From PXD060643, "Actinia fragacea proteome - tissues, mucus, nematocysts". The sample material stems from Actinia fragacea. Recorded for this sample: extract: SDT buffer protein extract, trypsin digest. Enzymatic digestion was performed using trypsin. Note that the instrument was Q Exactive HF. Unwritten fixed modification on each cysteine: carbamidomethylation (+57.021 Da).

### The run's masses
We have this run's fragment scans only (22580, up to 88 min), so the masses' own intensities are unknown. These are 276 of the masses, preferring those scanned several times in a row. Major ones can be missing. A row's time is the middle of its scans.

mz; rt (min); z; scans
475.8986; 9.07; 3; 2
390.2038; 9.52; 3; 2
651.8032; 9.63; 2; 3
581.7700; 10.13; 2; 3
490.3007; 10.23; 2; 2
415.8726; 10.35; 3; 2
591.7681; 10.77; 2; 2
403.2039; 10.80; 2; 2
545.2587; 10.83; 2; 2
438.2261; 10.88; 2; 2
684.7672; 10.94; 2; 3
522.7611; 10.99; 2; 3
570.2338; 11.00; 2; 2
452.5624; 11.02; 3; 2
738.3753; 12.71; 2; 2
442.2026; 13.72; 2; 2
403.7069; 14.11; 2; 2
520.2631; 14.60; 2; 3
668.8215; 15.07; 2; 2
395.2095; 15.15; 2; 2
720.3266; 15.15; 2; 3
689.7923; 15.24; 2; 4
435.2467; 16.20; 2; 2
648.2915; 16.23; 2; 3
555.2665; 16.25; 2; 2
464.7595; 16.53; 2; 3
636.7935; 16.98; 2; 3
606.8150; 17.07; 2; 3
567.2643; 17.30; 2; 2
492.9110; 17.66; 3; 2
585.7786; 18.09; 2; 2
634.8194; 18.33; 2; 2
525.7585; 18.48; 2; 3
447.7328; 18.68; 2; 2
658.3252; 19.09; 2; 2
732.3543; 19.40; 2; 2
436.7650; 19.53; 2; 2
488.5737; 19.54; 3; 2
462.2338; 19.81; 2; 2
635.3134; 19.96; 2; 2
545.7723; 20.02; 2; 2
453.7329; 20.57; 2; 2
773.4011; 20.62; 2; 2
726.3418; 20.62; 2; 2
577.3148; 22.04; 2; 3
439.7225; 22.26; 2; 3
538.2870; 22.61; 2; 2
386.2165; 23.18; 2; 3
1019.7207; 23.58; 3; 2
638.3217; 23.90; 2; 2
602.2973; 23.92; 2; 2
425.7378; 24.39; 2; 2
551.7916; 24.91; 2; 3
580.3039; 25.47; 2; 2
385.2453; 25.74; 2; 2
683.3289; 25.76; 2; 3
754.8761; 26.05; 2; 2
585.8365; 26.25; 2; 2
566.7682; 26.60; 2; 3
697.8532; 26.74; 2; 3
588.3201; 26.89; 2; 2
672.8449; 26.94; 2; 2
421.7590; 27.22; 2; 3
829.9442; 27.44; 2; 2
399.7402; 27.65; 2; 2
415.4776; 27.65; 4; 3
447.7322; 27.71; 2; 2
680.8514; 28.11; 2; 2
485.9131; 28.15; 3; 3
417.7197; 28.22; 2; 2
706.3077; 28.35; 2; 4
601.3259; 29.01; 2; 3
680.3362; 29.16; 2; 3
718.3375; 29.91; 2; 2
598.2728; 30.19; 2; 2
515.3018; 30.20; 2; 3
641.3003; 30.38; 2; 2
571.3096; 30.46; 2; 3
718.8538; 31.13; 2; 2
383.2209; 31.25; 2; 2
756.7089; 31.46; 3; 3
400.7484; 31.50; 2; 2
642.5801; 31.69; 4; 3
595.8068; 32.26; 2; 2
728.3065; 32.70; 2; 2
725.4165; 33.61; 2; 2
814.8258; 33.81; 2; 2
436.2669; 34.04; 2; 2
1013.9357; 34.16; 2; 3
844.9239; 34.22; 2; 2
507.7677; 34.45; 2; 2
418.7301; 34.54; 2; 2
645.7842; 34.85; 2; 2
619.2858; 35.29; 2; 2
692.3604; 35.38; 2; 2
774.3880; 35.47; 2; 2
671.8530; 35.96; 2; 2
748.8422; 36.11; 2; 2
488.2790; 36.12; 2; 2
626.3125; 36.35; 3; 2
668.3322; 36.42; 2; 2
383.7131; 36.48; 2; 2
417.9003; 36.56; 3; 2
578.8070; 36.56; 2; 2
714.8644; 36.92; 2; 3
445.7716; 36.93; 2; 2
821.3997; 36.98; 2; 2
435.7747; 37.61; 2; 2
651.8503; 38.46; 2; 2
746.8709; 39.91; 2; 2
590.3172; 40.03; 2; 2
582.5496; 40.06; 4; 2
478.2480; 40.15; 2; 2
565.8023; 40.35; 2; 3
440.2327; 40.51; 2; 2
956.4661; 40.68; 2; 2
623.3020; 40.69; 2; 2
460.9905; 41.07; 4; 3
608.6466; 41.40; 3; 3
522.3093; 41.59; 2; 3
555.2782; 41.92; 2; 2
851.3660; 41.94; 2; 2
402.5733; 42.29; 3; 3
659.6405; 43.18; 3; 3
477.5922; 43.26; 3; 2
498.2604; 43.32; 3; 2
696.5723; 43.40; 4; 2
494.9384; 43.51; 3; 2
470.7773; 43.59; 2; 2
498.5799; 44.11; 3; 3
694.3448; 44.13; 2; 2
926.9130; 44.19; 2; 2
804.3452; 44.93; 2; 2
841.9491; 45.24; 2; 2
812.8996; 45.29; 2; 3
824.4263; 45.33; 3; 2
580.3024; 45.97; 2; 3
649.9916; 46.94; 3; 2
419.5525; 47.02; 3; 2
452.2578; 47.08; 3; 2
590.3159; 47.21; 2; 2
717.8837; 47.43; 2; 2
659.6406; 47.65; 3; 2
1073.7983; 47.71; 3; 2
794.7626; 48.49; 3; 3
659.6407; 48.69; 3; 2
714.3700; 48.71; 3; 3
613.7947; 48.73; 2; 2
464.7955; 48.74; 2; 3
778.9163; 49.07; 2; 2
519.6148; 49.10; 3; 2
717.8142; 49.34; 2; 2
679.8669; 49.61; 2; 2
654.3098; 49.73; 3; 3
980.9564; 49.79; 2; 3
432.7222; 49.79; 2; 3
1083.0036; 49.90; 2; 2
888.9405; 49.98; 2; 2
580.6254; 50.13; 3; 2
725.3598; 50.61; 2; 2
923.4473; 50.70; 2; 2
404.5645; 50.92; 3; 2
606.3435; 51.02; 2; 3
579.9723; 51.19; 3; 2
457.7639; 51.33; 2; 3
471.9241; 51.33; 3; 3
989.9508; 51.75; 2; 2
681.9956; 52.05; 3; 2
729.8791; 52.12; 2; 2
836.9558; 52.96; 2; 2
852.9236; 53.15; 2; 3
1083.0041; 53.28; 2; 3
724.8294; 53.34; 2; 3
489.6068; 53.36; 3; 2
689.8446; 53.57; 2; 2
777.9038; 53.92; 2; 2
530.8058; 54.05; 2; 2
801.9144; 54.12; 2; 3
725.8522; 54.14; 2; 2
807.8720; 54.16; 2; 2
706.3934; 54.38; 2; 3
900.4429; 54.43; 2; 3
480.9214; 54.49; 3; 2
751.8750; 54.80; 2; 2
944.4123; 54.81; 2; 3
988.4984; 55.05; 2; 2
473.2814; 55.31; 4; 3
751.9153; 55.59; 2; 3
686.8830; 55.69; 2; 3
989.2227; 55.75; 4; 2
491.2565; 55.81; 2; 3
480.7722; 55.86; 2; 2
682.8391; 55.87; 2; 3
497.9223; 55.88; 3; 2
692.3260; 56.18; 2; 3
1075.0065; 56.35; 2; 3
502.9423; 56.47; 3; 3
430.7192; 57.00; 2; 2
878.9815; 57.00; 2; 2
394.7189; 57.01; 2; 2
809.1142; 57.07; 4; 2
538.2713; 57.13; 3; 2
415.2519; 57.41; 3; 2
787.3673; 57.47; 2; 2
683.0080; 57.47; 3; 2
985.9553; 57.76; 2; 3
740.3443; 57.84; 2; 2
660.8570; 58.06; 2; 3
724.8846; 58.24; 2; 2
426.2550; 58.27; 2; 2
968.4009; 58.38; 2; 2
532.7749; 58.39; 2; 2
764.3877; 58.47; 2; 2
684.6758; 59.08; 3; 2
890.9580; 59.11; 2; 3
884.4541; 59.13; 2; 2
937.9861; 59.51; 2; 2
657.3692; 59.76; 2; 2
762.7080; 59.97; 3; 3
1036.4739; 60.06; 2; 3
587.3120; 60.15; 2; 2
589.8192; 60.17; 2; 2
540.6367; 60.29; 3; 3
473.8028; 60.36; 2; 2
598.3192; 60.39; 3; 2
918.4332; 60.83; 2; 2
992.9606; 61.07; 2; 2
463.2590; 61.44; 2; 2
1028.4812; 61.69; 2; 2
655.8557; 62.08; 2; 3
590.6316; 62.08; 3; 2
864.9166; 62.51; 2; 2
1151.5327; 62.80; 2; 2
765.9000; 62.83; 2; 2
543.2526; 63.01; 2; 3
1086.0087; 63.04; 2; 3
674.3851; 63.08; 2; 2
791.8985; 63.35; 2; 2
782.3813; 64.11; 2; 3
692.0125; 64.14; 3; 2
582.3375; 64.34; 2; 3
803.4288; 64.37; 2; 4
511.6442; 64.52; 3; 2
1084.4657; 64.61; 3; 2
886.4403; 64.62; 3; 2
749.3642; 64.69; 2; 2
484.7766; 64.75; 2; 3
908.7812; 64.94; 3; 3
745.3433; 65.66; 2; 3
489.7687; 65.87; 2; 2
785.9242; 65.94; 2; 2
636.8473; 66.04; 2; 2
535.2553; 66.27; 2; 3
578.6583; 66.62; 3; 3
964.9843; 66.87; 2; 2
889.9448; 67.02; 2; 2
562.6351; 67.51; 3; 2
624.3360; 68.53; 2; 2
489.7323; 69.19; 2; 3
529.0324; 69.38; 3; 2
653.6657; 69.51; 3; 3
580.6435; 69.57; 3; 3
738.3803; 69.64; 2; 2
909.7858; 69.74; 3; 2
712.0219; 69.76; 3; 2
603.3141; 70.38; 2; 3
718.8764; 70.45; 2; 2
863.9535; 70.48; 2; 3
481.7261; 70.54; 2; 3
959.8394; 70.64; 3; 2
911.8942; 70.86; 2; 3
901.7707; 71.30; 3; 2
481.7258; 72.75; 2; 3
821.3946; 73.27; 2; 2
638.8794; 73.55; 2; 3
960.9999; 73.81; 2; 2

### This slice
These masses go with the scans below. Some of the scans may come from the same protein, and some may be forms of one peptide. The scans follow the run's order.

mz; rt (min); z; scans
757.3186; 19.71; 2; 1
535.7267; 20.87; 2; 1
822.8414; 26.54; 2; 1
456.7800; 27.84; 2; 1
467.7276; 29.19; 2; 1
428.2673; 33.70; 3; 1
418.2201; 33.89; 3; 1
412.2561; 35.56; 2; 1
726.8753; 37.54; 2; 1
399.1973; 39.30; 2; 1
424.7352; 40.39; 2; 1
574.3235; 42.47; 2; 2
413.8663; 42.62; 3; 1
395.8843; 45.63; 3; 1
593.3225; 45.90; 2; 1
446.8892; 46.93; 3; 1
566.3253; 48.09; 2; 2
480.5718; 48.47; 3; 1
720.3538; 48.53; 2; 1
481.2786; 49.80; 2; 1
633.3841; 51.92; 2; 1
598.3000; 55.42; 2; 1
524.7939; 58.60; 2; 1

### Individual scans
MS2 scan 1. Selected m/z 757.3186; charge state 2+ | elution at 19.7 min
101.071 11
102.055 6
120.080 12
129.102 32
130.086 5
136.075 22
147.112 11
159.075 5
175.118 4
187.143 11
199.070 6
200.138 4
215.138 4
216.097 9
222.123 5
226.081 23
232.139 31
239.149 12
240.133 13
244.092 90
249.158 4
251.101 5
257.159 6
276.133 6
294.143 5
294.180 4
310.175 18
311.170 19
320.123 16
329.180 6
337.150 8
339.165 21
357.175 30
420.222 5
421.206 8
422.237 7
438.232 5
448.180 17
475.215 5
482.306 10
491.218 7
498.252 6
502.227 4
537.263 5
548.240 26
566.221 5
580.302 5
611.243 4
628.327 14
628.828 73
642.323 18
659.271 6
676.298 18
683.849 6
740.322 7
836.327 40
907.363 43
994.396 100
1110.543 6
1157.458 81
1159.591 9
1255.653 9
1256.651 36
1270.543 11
ID: ENIYSACQGGSDGR, confident
Interpreted peaks: y1 (175.118) | y2 (232.139) | y5 (491.218) | y6 (548.240) | y7 (676.298) | y8 (836.327) | y9 (907.363) | y10 (994.396) | y11 (1157.458) | y12 (1270.543) | b2 (244.092) | b3 (357.175) | y7-NH3 (659.271) | b2-H2O (226.081) | b3-H2O (339.165) | b4-H2O (502.227) | a1 (102.055) | a2 (216.097) | a3 (329.180) | SA internal (159.075) | YS internal (251.101) | Imm-Q (101.071) | Imm-Y (136.075)

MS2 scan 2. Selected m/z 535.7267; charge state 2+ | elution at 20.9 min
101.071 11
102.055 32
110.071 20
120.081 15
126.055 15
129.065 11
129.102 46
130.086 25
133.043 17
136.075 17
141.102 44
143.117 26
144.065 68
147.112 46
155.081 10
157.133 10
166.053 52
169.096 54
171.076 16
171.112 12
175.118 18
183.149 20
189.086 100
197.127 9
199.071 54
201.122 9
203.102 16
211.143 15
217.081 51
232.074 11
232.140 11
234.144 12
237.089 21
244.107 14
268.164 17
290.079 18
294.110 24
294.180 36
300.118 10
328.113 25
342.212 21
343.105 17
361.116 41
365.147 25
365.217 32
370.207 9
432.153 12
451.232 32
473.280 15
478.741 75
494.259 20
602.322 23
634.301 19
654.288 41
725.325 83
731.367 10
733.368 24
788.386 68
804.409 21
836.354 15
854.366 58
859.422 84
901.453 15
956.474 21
ID: DTEACEAFK, confident
Interpreted peaks: y1 (147.112) | y2 (294.180) | y3 (365.217) | y4 (494.259) | y5 (654.288) | y6 (725.325) | y7 (854.366) | b2 (217.081) | y1-H2O (129.102) | y1-NH3 (130.086) | y7-H2O (836.354) | b2-H2O (199.071) | b3-H2O (328.113) | a2 (189.086) | EAC-H2O internal (343.105) | EAC internal (361.116) | ACEA internal (432.153) | Imm-E (102.055) | Imm-F (120.081) | Imm-C(cam) (133.043)

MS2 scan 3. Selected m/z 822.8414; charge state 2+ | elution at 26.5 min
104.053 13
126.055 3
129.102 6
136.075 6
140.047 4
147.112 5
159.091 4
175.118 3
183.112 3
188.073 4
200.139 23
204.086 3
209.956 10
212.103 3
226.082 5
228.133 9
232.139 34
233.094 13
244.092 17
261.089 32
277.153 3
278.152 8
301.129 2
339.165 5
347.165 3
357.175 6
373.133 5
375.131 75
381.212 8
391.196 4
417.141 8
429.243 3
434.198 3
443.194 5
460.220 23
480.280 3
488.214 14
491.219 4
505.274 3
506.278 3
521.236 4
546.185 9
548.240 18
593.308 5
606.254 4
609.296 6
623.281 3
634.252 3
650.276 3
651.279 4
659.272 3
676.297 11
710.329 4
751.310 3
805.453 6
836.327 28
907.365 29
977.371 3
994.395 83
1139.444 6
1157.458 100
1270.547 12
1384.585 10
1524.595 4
Against scan 1, this peptide measures about 131.05 Da heavier. Shared peaks include that scan's y5, y6, y7, y8, y9, y10, y11 and y12. Shifted by that mass: scan 1's b2 to 375.131 (b3 here), b3 to 488.214 (b4 here).
ID: MENIYSACQGGSDGR, confident
Interpreted peaks: y1 (175.118) | y2 (232.139) | y3 (347.165) | y4 (434.198) | y5 (491.219) | y6 (548.240) | y7 (676.297) | y8 (836.327) | y9 (907.365) | y10 (994.395) | y11 (1157.458) | y12 (1270.547) | y13 (1384.585) | b2 (261.089) | b3 (375.131) | b4 (488.214) | b5 (651.279) | y7-NH3 (659.272) | y10-NH3 (977.371) | y11-H2O (1139.444) | b5-NH3 (634.252) | a2 (233.094) | a4 (460.220) | a5 (623.281) | NI-CO internal (200.139) | EN-H2O internal (226.082) | NI internal (228.133) | EN internal (244.092) | IY internal (277.153) | ENI-H2O internal (339.165) | ENI internal (357.175) | NIY internal (391.196) | Imm-M (104.053) | Imm-Y (136.075)

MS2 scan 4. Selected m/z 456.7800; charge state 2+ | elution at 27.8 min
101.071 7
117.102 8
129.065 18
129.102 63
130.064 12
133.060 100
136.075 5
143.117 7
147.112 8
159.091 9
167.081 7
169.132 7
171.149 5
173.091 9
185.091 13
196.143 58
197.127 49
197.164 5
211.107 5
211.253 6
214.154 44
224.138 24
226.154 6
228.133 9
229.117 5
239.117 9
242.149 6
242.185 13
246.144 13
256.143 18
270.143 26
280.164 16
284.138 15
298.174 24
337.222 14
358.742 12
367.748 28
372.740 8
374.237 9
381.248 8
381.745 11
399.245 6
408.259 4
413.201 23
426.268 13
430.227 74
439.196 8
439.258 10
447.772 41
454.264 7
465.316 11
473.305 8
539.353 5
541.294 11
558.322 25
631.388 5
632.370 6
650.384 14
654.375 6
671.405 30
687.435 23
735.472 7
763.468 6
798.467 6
ID: QILKPSLN, confident
Interpreted peaks: y1 (133.060) | y2 (246.144) | y4 (430.227) | y5 (558.322) | y6 (671.405) | b2 (242.149) | y2-H2O (228.133) | y2-NH3 (229.117) | y4-NH3 (413.201) | y5-NH3 (541.294) | y6-NH3 (654.375) | b2-H2O (224.138) | b3-H2O (337.222) | b4-H2O (465.316) | b6-NH3 (650.384) | b7-NH3 (763.468) | b7-H2O²⁺ (381.745) | a1 (101.071) | a2 (214.154) | parent-H2O²⁺ (447.772) | PS-H2O internal (167.081) | PS internal (185.091) | KP internal (226.154) | LK internal (242.185) | PSL-H2O internal (280.164) | PSL internal (298.174) | LKPS internal (426.268)

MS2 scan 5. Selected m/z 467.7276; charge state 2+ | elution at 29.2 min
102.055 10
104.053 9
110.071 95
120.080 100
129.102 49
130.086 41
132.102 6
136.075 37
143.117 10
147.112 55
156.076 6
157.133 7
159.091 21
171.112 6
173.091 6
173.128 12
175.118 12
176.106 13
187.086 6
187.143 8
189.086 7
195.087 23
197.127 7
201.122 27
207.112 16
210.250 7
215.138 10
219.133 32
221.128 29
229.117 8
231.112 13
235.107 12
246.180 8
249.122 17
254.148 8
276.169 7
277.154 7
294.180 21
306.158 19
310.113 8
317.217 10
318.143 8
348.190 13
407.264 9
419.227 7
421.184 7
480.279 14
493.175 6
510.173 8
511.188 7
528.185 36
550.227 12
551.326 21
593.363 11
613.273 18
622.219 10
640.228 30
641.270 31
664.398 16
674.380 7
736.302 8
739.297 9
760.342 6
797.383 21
ID: HGMSDLFK, confident
Interpreted peaks: y1 (147.112) | y2 (294.180) | y3 (407.264) | y7 (797.383) | b2 (195.087) | b5 (528.185) | b6 (641.270) | y1-H2O (129.102) | y1-NH3 (130.086) | y2-H2O (276.169) | y2-NH3 (277.154) | b5-H2O (510.173) | a6 (613.273) | DL-CO internal (201.122) | DL internal (229.117) | Imm-M (104.053) | Imm-H (110.071) | Imm-F (120.080)

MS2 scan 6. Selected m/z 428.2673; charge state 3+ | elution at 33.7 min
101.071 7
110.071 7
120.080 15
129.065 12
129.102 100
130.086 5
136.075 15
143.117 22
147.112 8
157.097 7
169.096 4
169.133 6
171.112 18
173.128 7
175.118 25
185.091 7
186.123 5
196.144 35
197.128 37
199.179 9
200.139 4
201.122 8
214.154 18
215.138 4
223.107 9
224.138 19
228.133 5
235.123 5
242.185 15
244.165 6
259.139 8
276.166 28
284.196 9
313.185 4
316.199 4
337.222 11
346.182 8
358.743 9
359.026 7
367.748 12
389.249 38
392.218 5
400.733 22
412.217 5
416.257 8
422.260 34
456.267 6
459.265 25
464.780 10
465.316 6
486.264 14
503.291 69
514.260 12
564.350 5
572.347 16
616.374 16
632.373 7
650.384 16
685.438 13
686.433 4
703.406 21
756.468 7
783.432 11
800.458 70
Relative to scan 4, the neutral mass is about 370.23 Da heavier. Moved by the same mass: that scan's y1 to 503.291 (y4 here), y2 to 616.374 (y5 here), y4 to 800.458 (y7 here).
ID: QILKPSLNLTR, confident
Interpreted peaks: y1 (175.118) | y2 (276.166) | y3 (389.249) | y4 (503.291) | y5 (616.374) | y6 (703.406) | y7 (800.458) | y7²⁺ (400.733) | y8²⁺ (464.780) | y2-NH3 (259.139) | y3-H2O²⁺ (186.123) | y4-NH3 (486.264) | y7-NH3 (783.432) | y7-NH3²⁺ (392.218) | y8-NH3²⁺ (456.267) | b2-H2O (224.138) | b3-H2O (337.222) | b4-H2O (465.316) | b6-NH3 (650.384) | a1 (101.071) | a2 (214.154) | parent-H2O³⁺ (422.260) | PS-CO internal (157.097) | SL-CO internal (173.128) | PS internal (185.091) | LT-H2O internal (197.128) | LN-CO internal (200.139) | SL internal (201.122) | LT internal (215.138) | LN internal (228.133) | LK internal (242.185) | KPS internal (313.185) | PSLN internal (412.217)

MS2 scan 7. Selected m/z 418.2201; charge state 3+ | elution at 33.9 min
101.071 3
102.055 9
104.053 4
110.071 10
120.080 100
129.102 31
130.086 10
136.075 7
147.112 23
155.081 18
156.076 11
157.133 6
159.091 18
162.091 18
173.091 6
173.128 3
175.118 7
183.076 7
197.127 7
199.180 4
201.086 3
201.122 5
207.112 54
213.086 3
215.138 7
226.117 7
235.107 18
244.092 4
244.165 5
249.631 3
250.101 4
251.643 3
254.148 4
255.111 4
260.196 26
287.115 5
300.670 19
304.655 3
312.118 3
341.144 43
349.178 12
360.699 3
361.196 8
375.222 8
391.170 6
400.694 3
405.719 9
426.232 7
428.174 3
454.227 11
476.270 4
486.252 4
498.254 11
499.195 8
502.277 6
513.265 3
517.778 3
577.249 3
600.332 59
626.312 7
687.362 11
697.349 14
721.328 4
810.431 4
ID: EAELLAQHWR, confident
Interpreted peaks: y1 (175.118) | y2 (361.196) | y3 (498.254) | y3²⁺ (249.631) | y4 (626.312) | y5 (697.349) | y5²⁺ (349.178) | y6 (810.431) | y6²⁺ (405.719) | b2 (201.086) | y8-H2O²⁺ (517.778) | b2-H2O (183.076) | b3-H2O (312.118) | a1 (102.055) | a2 (173.091) | Imm-Q (101.071) | Imm-H (110.071) | Imm-W (159.091)

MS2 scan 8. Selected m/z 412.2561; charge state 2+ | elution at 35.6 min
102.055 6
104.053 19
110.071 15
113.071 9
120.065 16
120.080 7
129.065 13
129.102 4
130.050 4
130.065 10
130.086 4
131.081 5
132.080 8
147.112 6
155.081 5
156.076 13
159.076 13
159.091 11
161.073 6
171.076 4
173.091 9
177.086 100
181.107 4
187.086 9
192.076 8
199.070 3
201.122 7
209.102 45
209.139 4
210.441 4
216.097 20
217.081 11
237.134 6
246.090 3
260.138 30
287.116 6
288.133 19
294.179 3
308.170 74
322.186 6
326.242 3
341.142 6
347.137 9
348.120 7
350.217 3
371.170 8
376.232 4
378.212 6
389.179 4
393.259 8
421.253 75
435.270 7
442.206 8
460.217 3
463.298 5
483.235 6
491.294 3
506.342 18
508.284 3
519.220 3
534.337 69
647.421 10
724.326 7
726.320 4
ID: AHVILISA, fairly confident
Interpreted peaks: y2 (177.086) | b2 (209.102) | b3 (308.170) | b4 (421.253) | b5 (534.337) | b6 (647.421) | y2-H2O (159.076) | a2 (181.107) | a4 (393.259) | a5 (506.342) | IS internal (201.122) | HV-CO internal (209.139) | HV internal (237.134) | VIL internal (326.242) | HVI internal (350.217) | HVIL internal (463.298) | Imm-H (110.071)

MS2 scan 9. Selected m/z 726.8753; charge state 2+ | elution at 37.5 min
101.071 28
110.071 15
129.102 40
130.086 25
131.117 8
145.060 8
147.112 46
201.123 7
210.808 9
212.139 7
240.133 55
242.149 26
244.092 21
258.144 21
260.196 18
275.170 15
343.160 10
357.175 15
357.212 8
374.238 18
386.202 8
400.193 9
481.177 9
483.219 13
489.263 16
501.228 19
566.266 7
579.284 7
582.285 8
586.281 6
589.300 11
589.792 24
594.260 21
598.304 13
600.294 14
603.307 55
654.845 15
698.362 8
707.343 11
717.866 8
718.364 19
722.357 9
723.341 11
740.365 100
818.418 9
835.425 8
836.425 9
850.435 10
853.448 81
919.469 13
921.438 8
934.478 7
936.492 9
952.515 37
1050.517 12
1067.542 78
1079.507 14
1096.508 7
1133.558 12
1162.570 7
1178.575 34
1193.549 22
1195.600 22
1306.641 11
ID: GSLQDVLHNDNLK, confident
Interpreted peaks: y1 (147.112) | y2 (260.196) | y3 (374.238) | y4 (489.263) | y5 (603.307) | y6 (740.365) | y7 (853.448) | y8 (952.515) | y9 (1067.542) | y10 (1195.600) | y10²⁺ (598.304) | y11²⁺ (654.845) | y12²⁺ (698.362) | b2 (145.060) | b3 (258.144) | b4 (386.202) | b5 (501.228) | b6 (600.294) | b8 (850.435) | b10 (1079.507) | b11 (1193.549) | b12 (1306.641) | y1-H2O (129.102) | y1-NH3 (130.086) | y3-NH3 (357.212) | y5-NH3 (586.281) | y6-H2O (722.357) | y6-NH3 (723.341) | y7-NH3 (836.425) | y9-NH3 (1050.517) | y10-NH3 (1178.575) | y10-H2O²⁺ (589.300) | y10-NH3²⁺ (589.792) | b3-H2O (240.133) | b5-H2O (483.219) | b6-H2O (582.285) | parent-H2O²⁺ (717.866) | parent-NH3²⁺ (718.364) | SL internal (201.123) | LQ internal (242.149) | QD internal (244.092) | QDV internal (343.160) | LQD internal (357.175) | HNDN internal (481.177) | Imm-Q (101.071) | Imm-H (110.071)

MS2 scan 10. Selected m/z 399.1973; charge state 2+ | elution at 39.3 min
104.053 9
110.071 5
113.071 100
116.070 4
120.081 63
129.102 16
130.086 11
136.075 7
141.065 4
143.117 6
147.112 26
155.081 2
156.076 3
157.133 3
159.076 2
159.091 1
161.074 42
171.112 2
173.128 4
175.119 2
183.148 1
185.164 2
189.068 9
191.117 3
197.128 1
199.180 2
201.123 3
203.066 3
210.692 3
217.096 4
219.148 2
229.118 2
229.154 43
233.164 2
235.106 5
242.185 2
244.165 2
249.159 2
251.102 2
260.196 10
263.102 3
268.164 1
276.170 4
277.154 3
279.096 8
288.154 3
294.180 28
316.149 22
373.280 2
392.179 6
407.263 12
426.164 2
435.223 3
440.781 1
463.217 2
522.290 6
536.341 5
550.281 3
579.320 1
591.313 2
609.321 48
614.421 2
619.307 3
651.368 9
Relative to scan 5, this peptide measures about 137.06 Da lighter. Recurring here: scan 5's y1, y2 and y3.
ID: GMSDLFK, confident
Interpreted peaks: y1 (147.112) | y2 (294.180) | y3 (407.263) | y4 (522.290) | y5 (609.321) | b2 (189.068) | y1-H2O (129.102) | y1-NH3 (130.086) | y2-H2O (276.170) | y2-NH3 (277.154) | y5-H2O (591.313) | a2 (161.074) | DL-CO internal (201.123) | SD internal (203.066) | DL internal (229.118) | SDL internal (316.149) | SDLF internal (463.217) | Imm-M (104.053) | Imm-F (120.081)

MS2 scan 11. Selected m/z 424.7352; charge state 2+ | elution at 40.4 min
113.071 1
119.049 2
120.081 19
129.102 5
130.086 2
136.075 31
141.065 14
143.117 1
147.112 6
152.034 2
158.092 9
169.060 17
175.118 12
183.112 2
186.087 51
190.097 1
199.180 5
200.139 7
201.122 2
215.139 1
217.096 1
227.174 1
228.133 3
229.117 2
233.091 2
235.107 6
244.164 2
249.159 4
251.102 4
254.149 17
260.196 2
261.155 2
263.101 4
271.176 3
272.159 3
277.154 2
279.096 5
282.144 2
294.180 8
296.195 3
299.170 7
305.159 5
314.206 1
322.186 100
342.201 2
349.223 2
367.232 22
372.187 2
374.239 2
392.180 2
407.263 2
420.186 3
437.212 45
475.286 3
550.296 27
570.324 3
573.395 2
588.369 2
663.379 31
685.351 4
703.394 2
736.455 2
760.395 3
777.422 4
ID: ANLIDFR, confident
Interpreted peaks: y1 (175.118) | y2 (322.186) | y3 (437.212) | y4 (550.296) | y5 (663.379) | y6 (777.422) | b2 (186.087) | b3 (299.170) | y2-NH3 (305.159) | y3-NH3 (420.186) | y6-NH3 (760.395) | b2-NH3 (169.060) | b3-NH3 (282.144) | a2 (158.092) | a3 (271.176) | LI-CO internal (199.180) | NL-CO internal (200.139) | ID-CO internal (201.122) | LI internal (227.174) | NL internal (228.133) | ID internal (229.117) | DF-CO internal (235.107) | DF internal (263.101) | LID internal (342.201) | Imm-F (120.081)

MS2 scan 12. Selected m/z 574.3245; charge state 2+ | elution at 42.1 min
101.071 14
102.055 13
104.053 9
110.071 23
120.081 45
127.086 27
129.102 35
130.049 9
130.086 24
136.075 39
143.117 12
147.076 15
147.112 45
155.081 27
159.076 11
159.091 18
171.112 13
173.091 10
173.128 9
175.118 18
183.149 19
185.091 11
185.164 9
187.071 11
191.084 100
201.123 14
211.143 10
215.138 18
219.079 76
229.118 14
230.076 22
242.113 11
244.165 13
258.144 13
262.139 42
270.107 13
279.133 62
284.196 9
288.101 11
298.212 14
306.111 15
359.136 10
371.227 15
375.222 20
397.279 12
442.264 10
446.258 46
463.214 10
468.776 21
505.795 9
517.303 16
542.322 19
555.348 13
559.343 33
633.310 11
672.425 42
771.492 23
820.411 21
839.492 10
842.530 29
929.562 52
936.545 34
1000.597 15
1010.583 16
ID: M[Oxidation]ASAVLIAIDK, confident
Interpreted peaks: y1 (147.112) | y2 (262.139) | y3 (375.222) | y4 (446.258) | y5 (559.343) | y6 (672.425) | y7 (771.492) | y8 (842.530) | y9 (929.562) | y10 (1000.597) | b2 (219.079) | b3 (306.111) | y1-H2O (129.102) | y1-NH3 (130.086) | b2-CH4SO (155.081) | b3-CH4SO (242.113) | b3-H2O (288.101) | b4-H2O (359.136) | a2 (191.084) | parent-CH4SO²⁺ (542.322) | AV-CO internal (143.117) | AS internal (159.076) | AV internal (171.112) | ID-CO internal (201.123) | ID internal (229.118) | SAV internal (258.144) | AVL internal (284.196) | LIA internal (298.212) | SAVL internal (371.227) | AVLI internal (397.279) | Imm-M (104.053)

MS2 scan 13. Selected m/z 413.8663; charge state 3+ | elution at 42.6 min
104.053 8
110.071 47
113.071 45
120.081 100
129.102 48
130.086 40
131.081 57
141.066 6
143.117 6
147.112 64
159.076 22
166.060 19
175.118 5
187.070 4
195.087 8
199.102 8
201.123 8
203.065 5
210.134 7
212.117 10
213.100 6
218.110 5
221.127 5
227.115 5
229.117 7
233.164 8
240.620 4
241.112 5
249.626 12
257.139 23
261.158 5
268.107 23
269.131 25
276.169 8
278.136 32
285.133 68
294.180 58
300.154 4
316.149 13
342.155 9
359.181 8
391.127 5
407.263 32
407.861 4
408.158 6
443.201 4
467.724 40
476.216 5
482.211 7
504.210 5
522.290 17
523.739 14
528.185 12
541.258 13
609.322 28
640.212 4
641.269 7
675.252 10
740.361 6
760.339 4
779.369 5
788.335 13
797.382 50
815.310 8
Relative to scan 5, the neutral mass is about 305.14 Da heavier. The peaks in common include that scan's y1, y2, y3 and y7.
ID: GTFHGMSDLFK, confident
Interpreted peaks: y1 (147.112) | y2 (294.180) | y3 (407.263) | y4 (522.290) | y5 (609.322) | y6 (740.361) | y7 (797.382) | y8²⁺ (467.724) | y9²⁺ (541.258) | b2 (159.076) | b4 (443.201) | y1-H2O (129.102) | y1-NH3 (130.086) | y2-H2O (276.169) | y7-H2O (779.369) | b2-H2O (141.066) | b4-H2O²⁺ (213.100) | b5-H2O (482.211) | b8-H2O (815.310) | b8-H2O²⁺ (408.158) | a2 (131.081) | parent-H2O³⁺ (407.861) | HG internal (195.087) | DL-CO internal (201.123) | SD internal (203.065) | DL internal (229.117) | LF-CO internal (233.164) | FH-CO internal (257.139) | LF internal (261.158) | FH internal (285.133) | SDL internal (316.149) | FHG internal (342.155) | GMSD internal (391.127) | Imm-M (104.053) | Imm-H (110.071) | Imm-F (120.081)

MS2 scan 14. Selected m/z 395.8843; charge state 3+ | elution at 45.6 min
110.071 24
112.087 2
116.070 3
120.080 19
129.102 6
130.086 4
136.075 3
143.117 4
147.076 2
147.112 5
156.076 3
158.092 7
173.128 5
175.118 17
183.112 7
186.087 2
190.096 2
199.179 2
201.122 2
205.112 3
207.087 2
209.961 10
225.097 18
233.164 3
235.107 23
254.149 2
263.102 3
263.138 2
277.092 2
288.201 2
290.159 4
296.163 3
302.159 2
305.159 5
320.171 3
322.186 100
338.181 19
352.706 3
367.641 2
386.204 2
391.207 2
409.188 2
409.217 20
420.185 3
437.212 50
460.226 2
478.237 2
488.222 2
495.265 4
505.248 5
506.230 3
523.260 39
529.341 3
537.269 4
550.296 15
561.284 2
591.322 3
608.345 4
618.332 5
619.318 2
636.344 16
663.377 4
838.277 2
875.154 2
Against scan 11, this peptide measures about 337.18 Da heavier. Recurring here: scan 11's y1, y2, y3, y4 and y5. Moved by the same mass: scan 11's b2 to 523.260 (b5 here), b3 to 636.344 (b6 here).
ID: HSIANLIDFR, confident
Interpreted peaks: y1 (175.118) | y2 (322.186) | y3 (437.212) | y4 (550.296) | y5 (663.377) | b2 (225.097) | b3 (338.181) | b4 (409.217) | b4²⁺ (205.112) | b5 (523.260) | b6 (636.344) | y1-NH3 (158.092) | y2-NH3 (305.159) | y3-NH3 (420.185) | b2-H2O (207.087) | b3-H2O (320.171) | b4-H2O (391.207) | b5-H2O (505.248) | b5-NH3 (506.230) | b6-H2O (618.332) | b6-NH3 (619.318) | a5 (495.265) | a6 (608.345) | SI-CO internal (173.128) | SI-H2O internal (183.112) | AN internal (186.087) | SI internal (201.122) | DF-CO internal (235.107) | DF internal (263.102) | SIAN internal (386.204) | Imm-H (110.071) | Imm-R-NH3 (112.087) | Imm-F (120.080)

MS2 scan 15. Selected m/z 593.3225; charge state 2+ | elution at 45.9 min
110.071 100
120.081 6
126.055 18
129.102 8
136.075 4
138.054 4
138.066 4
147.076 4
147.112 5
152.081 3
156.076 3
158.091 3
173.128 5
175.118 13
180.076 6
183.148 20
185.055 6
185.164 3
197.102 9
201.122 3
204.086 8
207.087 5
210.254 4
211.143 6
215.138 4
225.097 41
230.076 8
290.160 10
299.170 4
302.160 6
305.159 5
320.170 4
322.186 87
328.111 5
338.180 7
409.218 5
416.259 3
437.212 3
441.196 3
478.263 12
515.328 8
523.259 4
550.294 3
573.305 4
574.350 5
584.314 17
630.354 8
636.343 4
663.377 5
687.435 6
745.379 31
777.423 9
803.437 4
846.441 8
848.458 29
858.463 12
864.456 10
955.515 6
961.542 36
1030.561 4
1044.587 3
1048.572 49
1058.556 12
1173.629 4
The same neutral mass as scan 14, in a different charge state and at about the same time. Recurring here: scan 14's b4, b5, b6, y1, y2, y3, y4 and y5.
ID: HSIANLIDFR, confident
Interpreted peaks: y1 (175.118) | y2 (322.186) | y3 (437.212) | y4 (550.294) | y5 (663.377) | y6 (777.423) | y7 (848.458) | y8 (961.542) | y9 (1048.572) | b2 (225.097) | b3 (338.180) | b4 (409.218) | b5 (523.259) | b6 (636.343) | b8 (864.456) | y1-NH3 (158.091) | y2-NH3 (305.159) | y9-H2O (1030.561) | b2-H2O (207.087) | b3-H2O (320.170) | b8-H2O (846.441) | a2 (197.102) | parent-H2O²⁺ (584.314) | SI-CO internal (173.128) | SI internal (201.122) | IAN internal (299.170) | Imm-H (110.071) | Imm-F (120.081)

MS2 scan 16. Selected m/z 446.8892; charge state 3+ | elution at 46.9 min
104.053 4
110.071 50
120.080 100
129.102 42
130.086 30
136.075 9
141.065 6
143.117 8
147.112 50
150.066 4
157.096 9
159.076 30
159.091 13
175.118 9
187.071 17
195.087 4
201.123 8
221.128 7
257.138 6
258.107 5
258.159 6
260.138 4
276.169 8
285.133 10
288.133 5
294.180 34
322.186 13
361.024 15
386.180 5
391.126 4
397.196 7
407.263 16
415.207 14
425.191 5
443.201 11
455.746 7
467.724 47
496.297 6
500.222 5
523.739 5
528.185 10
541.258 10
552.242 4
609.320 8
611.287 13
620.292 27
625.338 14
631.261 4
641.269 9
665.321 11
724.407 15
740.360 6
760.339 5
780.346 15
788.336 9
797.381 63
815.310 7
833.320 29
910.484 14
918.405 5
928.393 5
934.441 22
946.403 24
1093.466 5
Relative to scan 13, the neutral mass is about 99.07 Da heavier. The peaks in common include that scan's y1, y2, y3, y5, y6, y7, y8²⁺ and y9²⁺.
ID: VGTFHGMSDLFK, confident
Interpreted peaks: y1 (147.112) | y2 (294.180) | y3 (407.263) | y5 (609.320) | y6 (740.360) | y7 (797.381) | y8 (934.441) | y8²⁺ (467.724) | y9²⁺ (541.258) | y11²⁺ (620.292) | b2 (157.096) | y1-NH3 (130.086) | y2-H2O (276.169) | y11-H2O²⁺ (611.287) | a2 (129.102) | GT-H2O internal (141.065) | GT internal (159.076) | HG internal (195.087) | FH-CO internal (257.138) | FH internal (285.133) | TFH internal (386.180) | GMSD internal (391.126) | GTFH internal (443.201) | Imm-M (104.053) | Imm-H (110.071) | Imm-F (120.080)

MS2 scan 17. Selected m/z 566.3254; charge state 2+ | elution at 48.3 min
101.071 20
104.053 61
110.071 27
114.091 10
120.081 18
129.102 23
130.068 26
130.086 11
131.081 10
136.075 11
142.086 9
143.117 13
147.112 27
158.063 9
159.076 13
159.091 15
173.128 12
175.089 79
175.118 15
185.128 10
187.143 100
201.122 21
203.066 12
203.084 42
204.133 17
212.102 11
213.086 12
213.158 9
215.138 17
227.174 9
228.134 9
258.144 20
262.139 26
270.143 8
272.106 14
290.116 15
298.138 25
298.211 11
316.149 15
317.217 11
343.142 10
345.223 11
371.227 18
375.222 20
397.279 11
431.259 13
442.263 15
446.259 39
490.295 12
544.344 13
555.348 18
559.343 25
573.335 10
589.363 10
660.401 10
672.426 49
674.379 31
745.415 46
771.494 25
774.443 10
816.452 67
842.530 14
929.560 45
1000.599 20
Relative to scan 12, the neutral mass is about 16.00 Da lighter. Shared peaks include scan 12's y3, y4, y5, y6, y7, y8, y9 and y10. Moved by the same mass: that scan's b2 to 203.084, b3 to 290.116.
ID: MASAVLIAIDK, confident
Interpreted peaks: y1 (147.112) | y2 (262.139) | y3 (375.222) | y4 (446.259) | y5 (559.343) | y6 (672.426) | y7 (771.494) | y8 (842.530) | y9 (929.560) | y10 (1000.599) | b2 (203.084) | b3 (290.116) | y1-H2O (129.102) | y1-NH3 (130.086) | b3-H2O (272.106) | b4-H2O (343.142) | a2 (175.089) | SAV internal (258.144) | LIA internal (298.211) | SAVL internal (371.227) | AVLI internal (397.279) | Imm-M (104.053)

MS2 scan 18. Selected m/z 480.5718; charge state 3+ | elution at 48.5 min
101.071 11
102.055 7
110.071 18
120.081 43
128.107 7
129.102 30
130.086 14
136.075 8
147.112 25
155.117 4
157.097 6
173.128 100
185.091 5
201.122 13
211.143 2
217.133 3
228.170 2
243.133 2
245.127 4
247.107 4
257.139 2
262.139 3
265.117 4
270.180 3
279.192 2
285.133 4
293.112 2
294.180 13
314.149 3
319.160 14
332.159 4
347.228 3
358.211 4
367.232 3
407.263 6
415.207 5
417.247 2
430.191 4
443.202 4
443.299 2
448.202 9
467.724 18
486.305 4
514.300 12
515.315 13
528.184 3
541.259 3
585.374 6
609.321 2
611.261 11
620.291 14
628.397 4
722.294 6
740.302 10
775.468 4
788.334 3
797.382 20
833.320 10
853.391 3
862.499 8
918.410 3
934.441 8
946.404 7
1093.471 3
Against scan 16, this peptide measures about 101.05 Da heavier. Recurring here: that scan's y2, y3, y5, y7, y8, y8²⁺, y9²⁺ and y11²⁺.
ID: TVGTFHGMSDLFK, confident
Interpreted peaks: y1 (147.112) | y2 (294.180) | y3 (407.263) | y5 (609.321) | y7 (797.382) | y8 (934.441) | y8²⁺ (467.724) | y9²⁺ (541.259) | y11²⁺ (620.291) | b2 (201.122) | b9 (918.410) | y1-H2O (129.102) | y1-NH3 (130.086) | a2 (173.128) | VG internal (157.097) | FH-CO internal (257.139) | FH internal (285.133) | GTFH internal (443.202) | Imm-H (110.071) | Imm-F (120.081)
Probable co-eluting peptide: VKLPFIEYEGDK [z=3] - b2 (228.170) | y2 (262.139) | y3 (319.160) | y4 (448.202) | b5 (585.374) | y5 (611.261) | y6 (740.302) | y7 (853.391)

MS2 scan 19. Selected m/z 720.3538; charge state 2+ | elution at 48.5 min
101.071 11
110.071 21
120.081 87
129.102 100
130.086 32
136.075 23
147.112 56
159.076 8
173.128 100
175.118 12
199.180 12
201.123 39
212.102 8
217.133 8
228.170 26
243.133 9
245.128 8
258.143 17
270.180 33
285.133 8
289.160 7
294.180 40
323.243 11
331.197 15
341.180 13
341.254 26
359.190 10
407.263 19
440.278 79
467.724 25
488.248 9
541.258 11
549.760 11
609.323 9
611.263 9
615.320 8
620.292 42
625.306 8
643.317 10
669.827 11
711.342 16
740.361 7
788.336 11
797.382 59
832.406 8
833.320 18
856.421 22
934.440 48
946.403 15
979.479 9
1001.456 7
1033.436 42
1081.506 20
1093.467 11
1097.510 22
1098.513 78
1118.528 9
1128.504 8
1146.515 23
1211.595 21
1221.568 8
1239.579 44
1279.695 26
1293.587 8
Same neutral mass as scan 18, at another charge and at about the same time. Recurring here: scan 18's y2, y3, y5, y7, y8, y8²⁺, y9²⁺ and y11²⁺.
ID: TVGTFHGMSDLFK, confident
Interpreted peaks: y1 (147.112) | y2 (294.180) | y3 (407.263) | y5 (609.323) | y6 (740.361) | y7 (797.382) | y8 (934.440) | y8²⁺ (467.724) | y9 (1081.506) | y9²⁺ (541.258) | y11 (1239.579) | y11²⁺ (620.292) | y12²⁺ (669.827) | b2 (201.123) | b3 (258.143) | b4 (359.190) | b6 (643.317) | b10 (1033.436) | b11 (1146.515) | b12 (1293.587) | y1-H2O (129.102) | y1-NH3 (130.086) | y11-H2O (1221.568) | b4-H2O (341.180) | b5-H2O (488.248) | b6-H2O (625.306) | b11-H2O (1128.504) | a2 (173.128) | a4 (331.197) | a6 (615.320) | a11 (1118.528) | parent-H2O²⁺ (711.342) | GT internal (159.076) | FH internal (285.133) | Imm-H (110.071) | Imm-F (120.081)

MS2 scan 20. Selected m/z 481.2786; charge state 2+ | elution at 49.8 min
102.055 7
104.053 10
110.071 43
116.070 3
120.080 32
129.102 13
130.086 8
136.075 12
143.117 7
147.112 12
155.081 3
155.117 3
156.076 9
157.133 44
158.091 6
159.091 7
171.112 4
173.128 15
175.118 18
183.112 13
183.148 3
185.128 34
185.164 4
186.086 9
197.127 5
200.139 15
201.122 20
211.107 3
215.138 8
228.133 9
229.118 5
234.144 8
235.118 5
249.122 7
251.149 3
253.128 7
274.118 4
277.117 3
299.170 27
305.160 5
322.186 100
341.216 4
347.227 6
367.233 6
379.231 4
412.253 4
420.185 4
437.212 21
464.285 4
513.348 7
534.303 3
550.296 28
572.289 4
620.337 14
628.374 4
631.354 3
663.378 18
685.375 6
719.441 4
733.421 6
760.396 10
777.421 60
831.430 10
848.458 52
Against scan 11, the neutral mass is about 113.09 Da heavier. Shared peaks include scan 11's y1, y2, y3, y4, y5 and y6. Shifted by that mass: that scan's b2 to 299.170 (b3 here), b3 to 412.253 (b4 here).
ID: IANLIDFR, confident
Interpreted peaks: y1 (175.118) | y2 (322.186) | y3 (437.212) | y4 (550.296) | y5 (663.378) | y6 (777.421) | y7 (848.458) | b2 (185.128) | b3 (299.170) | b4 (412.253) | y1-NH3 (158.091) | y2-NH3 (305.160) | y3-NH3 (420.185) | y6-NH3 (760.396) | y7-NH3 (831.430) | a2 (157.133) | AN internal (186.086) | NL-CO internal (200.139) | ID-CO internal (201.122) | NL internal (228.133) | ID internal (229.118) | NLI internal (341.216) | Imm-F (120.080)

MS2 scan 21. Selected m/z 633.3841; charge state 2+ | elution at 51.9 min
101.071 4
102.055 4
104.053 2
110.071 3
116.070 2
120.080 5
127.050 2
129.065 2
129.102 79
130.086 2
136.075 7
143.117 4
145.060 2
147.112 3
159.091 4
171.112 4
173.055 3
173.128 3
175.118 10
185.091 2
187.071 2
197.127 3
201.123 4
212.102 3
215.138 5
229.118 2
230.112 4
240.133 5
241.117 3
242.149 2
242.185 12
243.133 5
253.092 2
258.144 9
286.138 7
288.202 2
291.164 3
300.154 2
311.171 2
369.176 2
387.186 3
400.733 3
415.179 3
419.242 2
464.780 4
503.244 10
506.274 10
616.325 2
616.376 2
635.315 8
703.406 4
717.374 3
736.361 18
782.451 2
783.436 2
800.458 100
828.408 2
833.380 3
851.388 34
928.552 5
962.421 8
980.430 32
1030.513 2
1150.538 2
Compared with scan 6, the neutral mass is about 17.03 Da lighter. Shared peaks include that scan's y1, y5, y6, y7, y7²⁺ and y8²⁺.
ID: [Gln->pyro-Glu]-QILKPSLNLTR, confident
Interpreted peaks: y1 (175.118) | y5 (616.376) | y6 (703.406) | y7 (800.458) | y7²⁺ (400.733) | y8 (928.552) | y8²⁺ (464.780) | y7-H2O (782.451) | y7-NH3 (783.436) | a2 (197.127) | Imm-Q (101.071)

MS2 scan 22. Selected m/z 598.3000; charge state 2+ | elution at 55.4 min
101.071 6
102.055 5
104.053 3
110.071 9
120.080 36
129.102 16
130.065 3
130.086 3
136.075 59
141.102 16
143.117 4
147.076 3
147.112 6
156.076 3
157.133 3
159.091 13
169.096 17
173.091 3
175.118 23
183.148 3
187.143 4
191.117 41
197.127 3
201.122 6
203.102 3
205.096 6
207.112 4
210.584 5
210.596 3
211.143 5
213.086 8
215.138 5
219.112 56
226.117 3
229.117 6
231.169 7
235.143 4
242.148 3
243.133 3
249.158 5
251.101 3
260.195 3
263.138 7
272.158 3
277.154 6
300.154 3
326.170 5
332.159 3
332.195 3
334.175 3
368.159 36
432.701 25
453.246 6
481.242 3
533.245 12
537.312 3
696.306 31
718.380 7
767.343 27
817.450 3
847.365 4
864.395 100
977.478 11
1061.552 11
ID: AFLPAYGWDR, confident
Interpreted peaks: y1 (175.118) | y4 (533.245) | y5 (696.306) | y6 (767.343) | y7 (864.395) | y7²⁺ (432.701) | y8 (977.478) | b2 (219.112) | b3 (332.195) | y7-NH3 (847.365) | a2 (191.117) | PA-CO internal (141.102) | PA internal (169.096) | LP-CO internal (183.148) | LP internal (211.143) | PAY internal (332.159) | Imm-F (120.080) | Imm-Y (136.075) | Imm-W (159.091)

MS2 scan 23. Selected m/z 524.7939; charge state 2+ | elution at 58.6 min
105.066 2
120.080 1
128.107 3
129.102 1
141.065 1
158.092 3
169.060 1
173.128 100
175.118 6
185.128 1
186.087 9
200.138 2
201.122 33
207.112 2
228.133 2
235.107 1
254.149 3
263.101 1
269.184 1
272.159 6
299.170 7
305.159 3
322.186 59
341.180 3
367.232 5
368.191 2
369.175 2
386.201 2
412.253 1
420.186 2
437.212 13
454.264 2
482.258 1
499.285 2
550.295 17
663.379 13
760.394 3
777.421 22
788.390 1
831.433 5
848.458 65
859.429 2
Against scan 20, this peptide measures about 87.03 Da heavier. The peaks in common include scan 20's y1, y2, y3, y4, y5, y6 and y7. Moved by the same mass: that scan's b2 to 272.159 (b3 here), b3 to 386.201 (b4 here), b4 to 499.285 (b5 here).
ID: SIANLIDFR, confident
Interpreted peaks: y1 (175.118) | y2 (322.186) | y3 (437.212) | y4 (550.295) | y5 (663.379) | y6 (777.421) | y7 (848.458) | b2 (201.122) | b3 (272.159) | b4 (386.201) | b5 (499.285) | y1-NH3 (158.092) | y2-NH3 (305.159) | y3-NH3 (420.186) | y6-NH3 (760.394) | y7-NH3 (831.433) | b3-H2O (254.149) | b4-H2O (368.191) | b4-NH3 (369.175) | b5-NH3 (482.258) | a2 (173.128) | IA internal (185.128) | AN internal (186.087) | NL-CO internal (200.138) | NL internal (228.133) | DF-CO internal (235.107) | DF internal (263.101) | IAN internal (299.170) | IANL internal (412.253) | Imm-F (120.080)

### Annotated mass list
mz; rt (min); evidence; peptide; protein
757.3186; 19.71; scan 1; ENIYSACQGGSDGR; Guanylate cyclase (A0A6P8HXB2)
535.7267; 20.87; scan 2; DTEACEAFK; Guanylate cyclase (A0A6P8HXB2)
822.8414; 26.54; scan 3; MENIYSACQGGSDGR; Guanylate cyclase (A0A6P8HXB2)
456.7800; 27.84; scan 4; QILKPSLN; Guanylate cyclase (A0A6P8HXB2)
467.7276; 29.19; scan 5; HGMSDLFK; Guanylate cyclase (A0A6P8HXB2)
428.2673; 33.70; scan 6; QILKPSLNLTR; Guanylate cyclase (A0A6P8HXB2)
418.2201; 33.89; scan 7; EAELLAQHWR; Guanylate cyclase (A0A6P8HXB2)
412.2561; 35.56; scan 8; AHVILISA; Guanylate cyclase (A0A6P8HXB2)
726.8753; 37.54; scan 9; GSLQDVLHNDNLK; Guanylate cyclase (A0A6P8HXB2)
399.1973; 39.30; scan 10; GMSDLFK; Guanylate cyclase (A0A6P8HXB2)
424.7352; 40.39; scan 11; ANLIDFR; Guanylate cyclase (A0A6P8HXB2)
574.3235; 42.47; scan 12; M[Oxidation]ASAVLIAIDK; Guanylate cyclase (A0A6P8HXB2)
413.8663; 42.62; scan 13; GTFHGMSDLFK; Guanylate cyclase (A0A6P8HXB2)
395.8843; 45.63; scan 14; HSIANLIDFR; Guanylate cyclase (A0A6P8HXB2)
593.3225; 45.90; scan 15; HSIANLIDFR; Guanylate cyclase (A0A6P8HXB2)
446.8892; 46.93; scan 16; VGTFHGMSDLFK; Guanylate cyclase (A0A6P8HXB2)
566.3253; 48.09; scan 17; MASAVLIAIDK; Guanylate cyclase (A0A6P8HXB2)
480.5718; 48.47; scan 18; TVGTFHGMSDLFK; Guanylate cyclase (A0A6P8HXB2)
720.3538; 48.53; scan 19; TVGTFHGMSDLFK; Guanylate cyclase (A0A6P8HXB2)
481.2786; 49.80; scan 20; IANLIDFR; Guanylate cyclase (A0A6P8HXB2)
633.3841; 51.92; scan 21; [Gln->pyro-Glu]-QILKPSLNLTR; Guanylate cyclase (A0A6P8HXB2)
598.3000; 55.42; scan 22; AFLPAYGWDR; Guanylate cyclase (A0A6P8HXB2)
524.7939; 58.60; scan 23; SIANLIDFR; Guanylate cyclase (A0A6P8HXB2)

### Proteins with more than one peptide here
- Scans 1, 2, 3, 4, 5, 6, 7, 8, 9, 10, 11, 12, 13, 14, 15, 16, 17, 18, 19, 20, 21, 22 and 23: 19 peptides of Guanylate cyclase (LOC116296150, A0A6P8HXB2, Actinia tenebrosa). These scans cover residues 62-72, 98-107, 161-183, 240-247, 274-297, 492-501, 557-567 and 607-619 of its 1067 residues.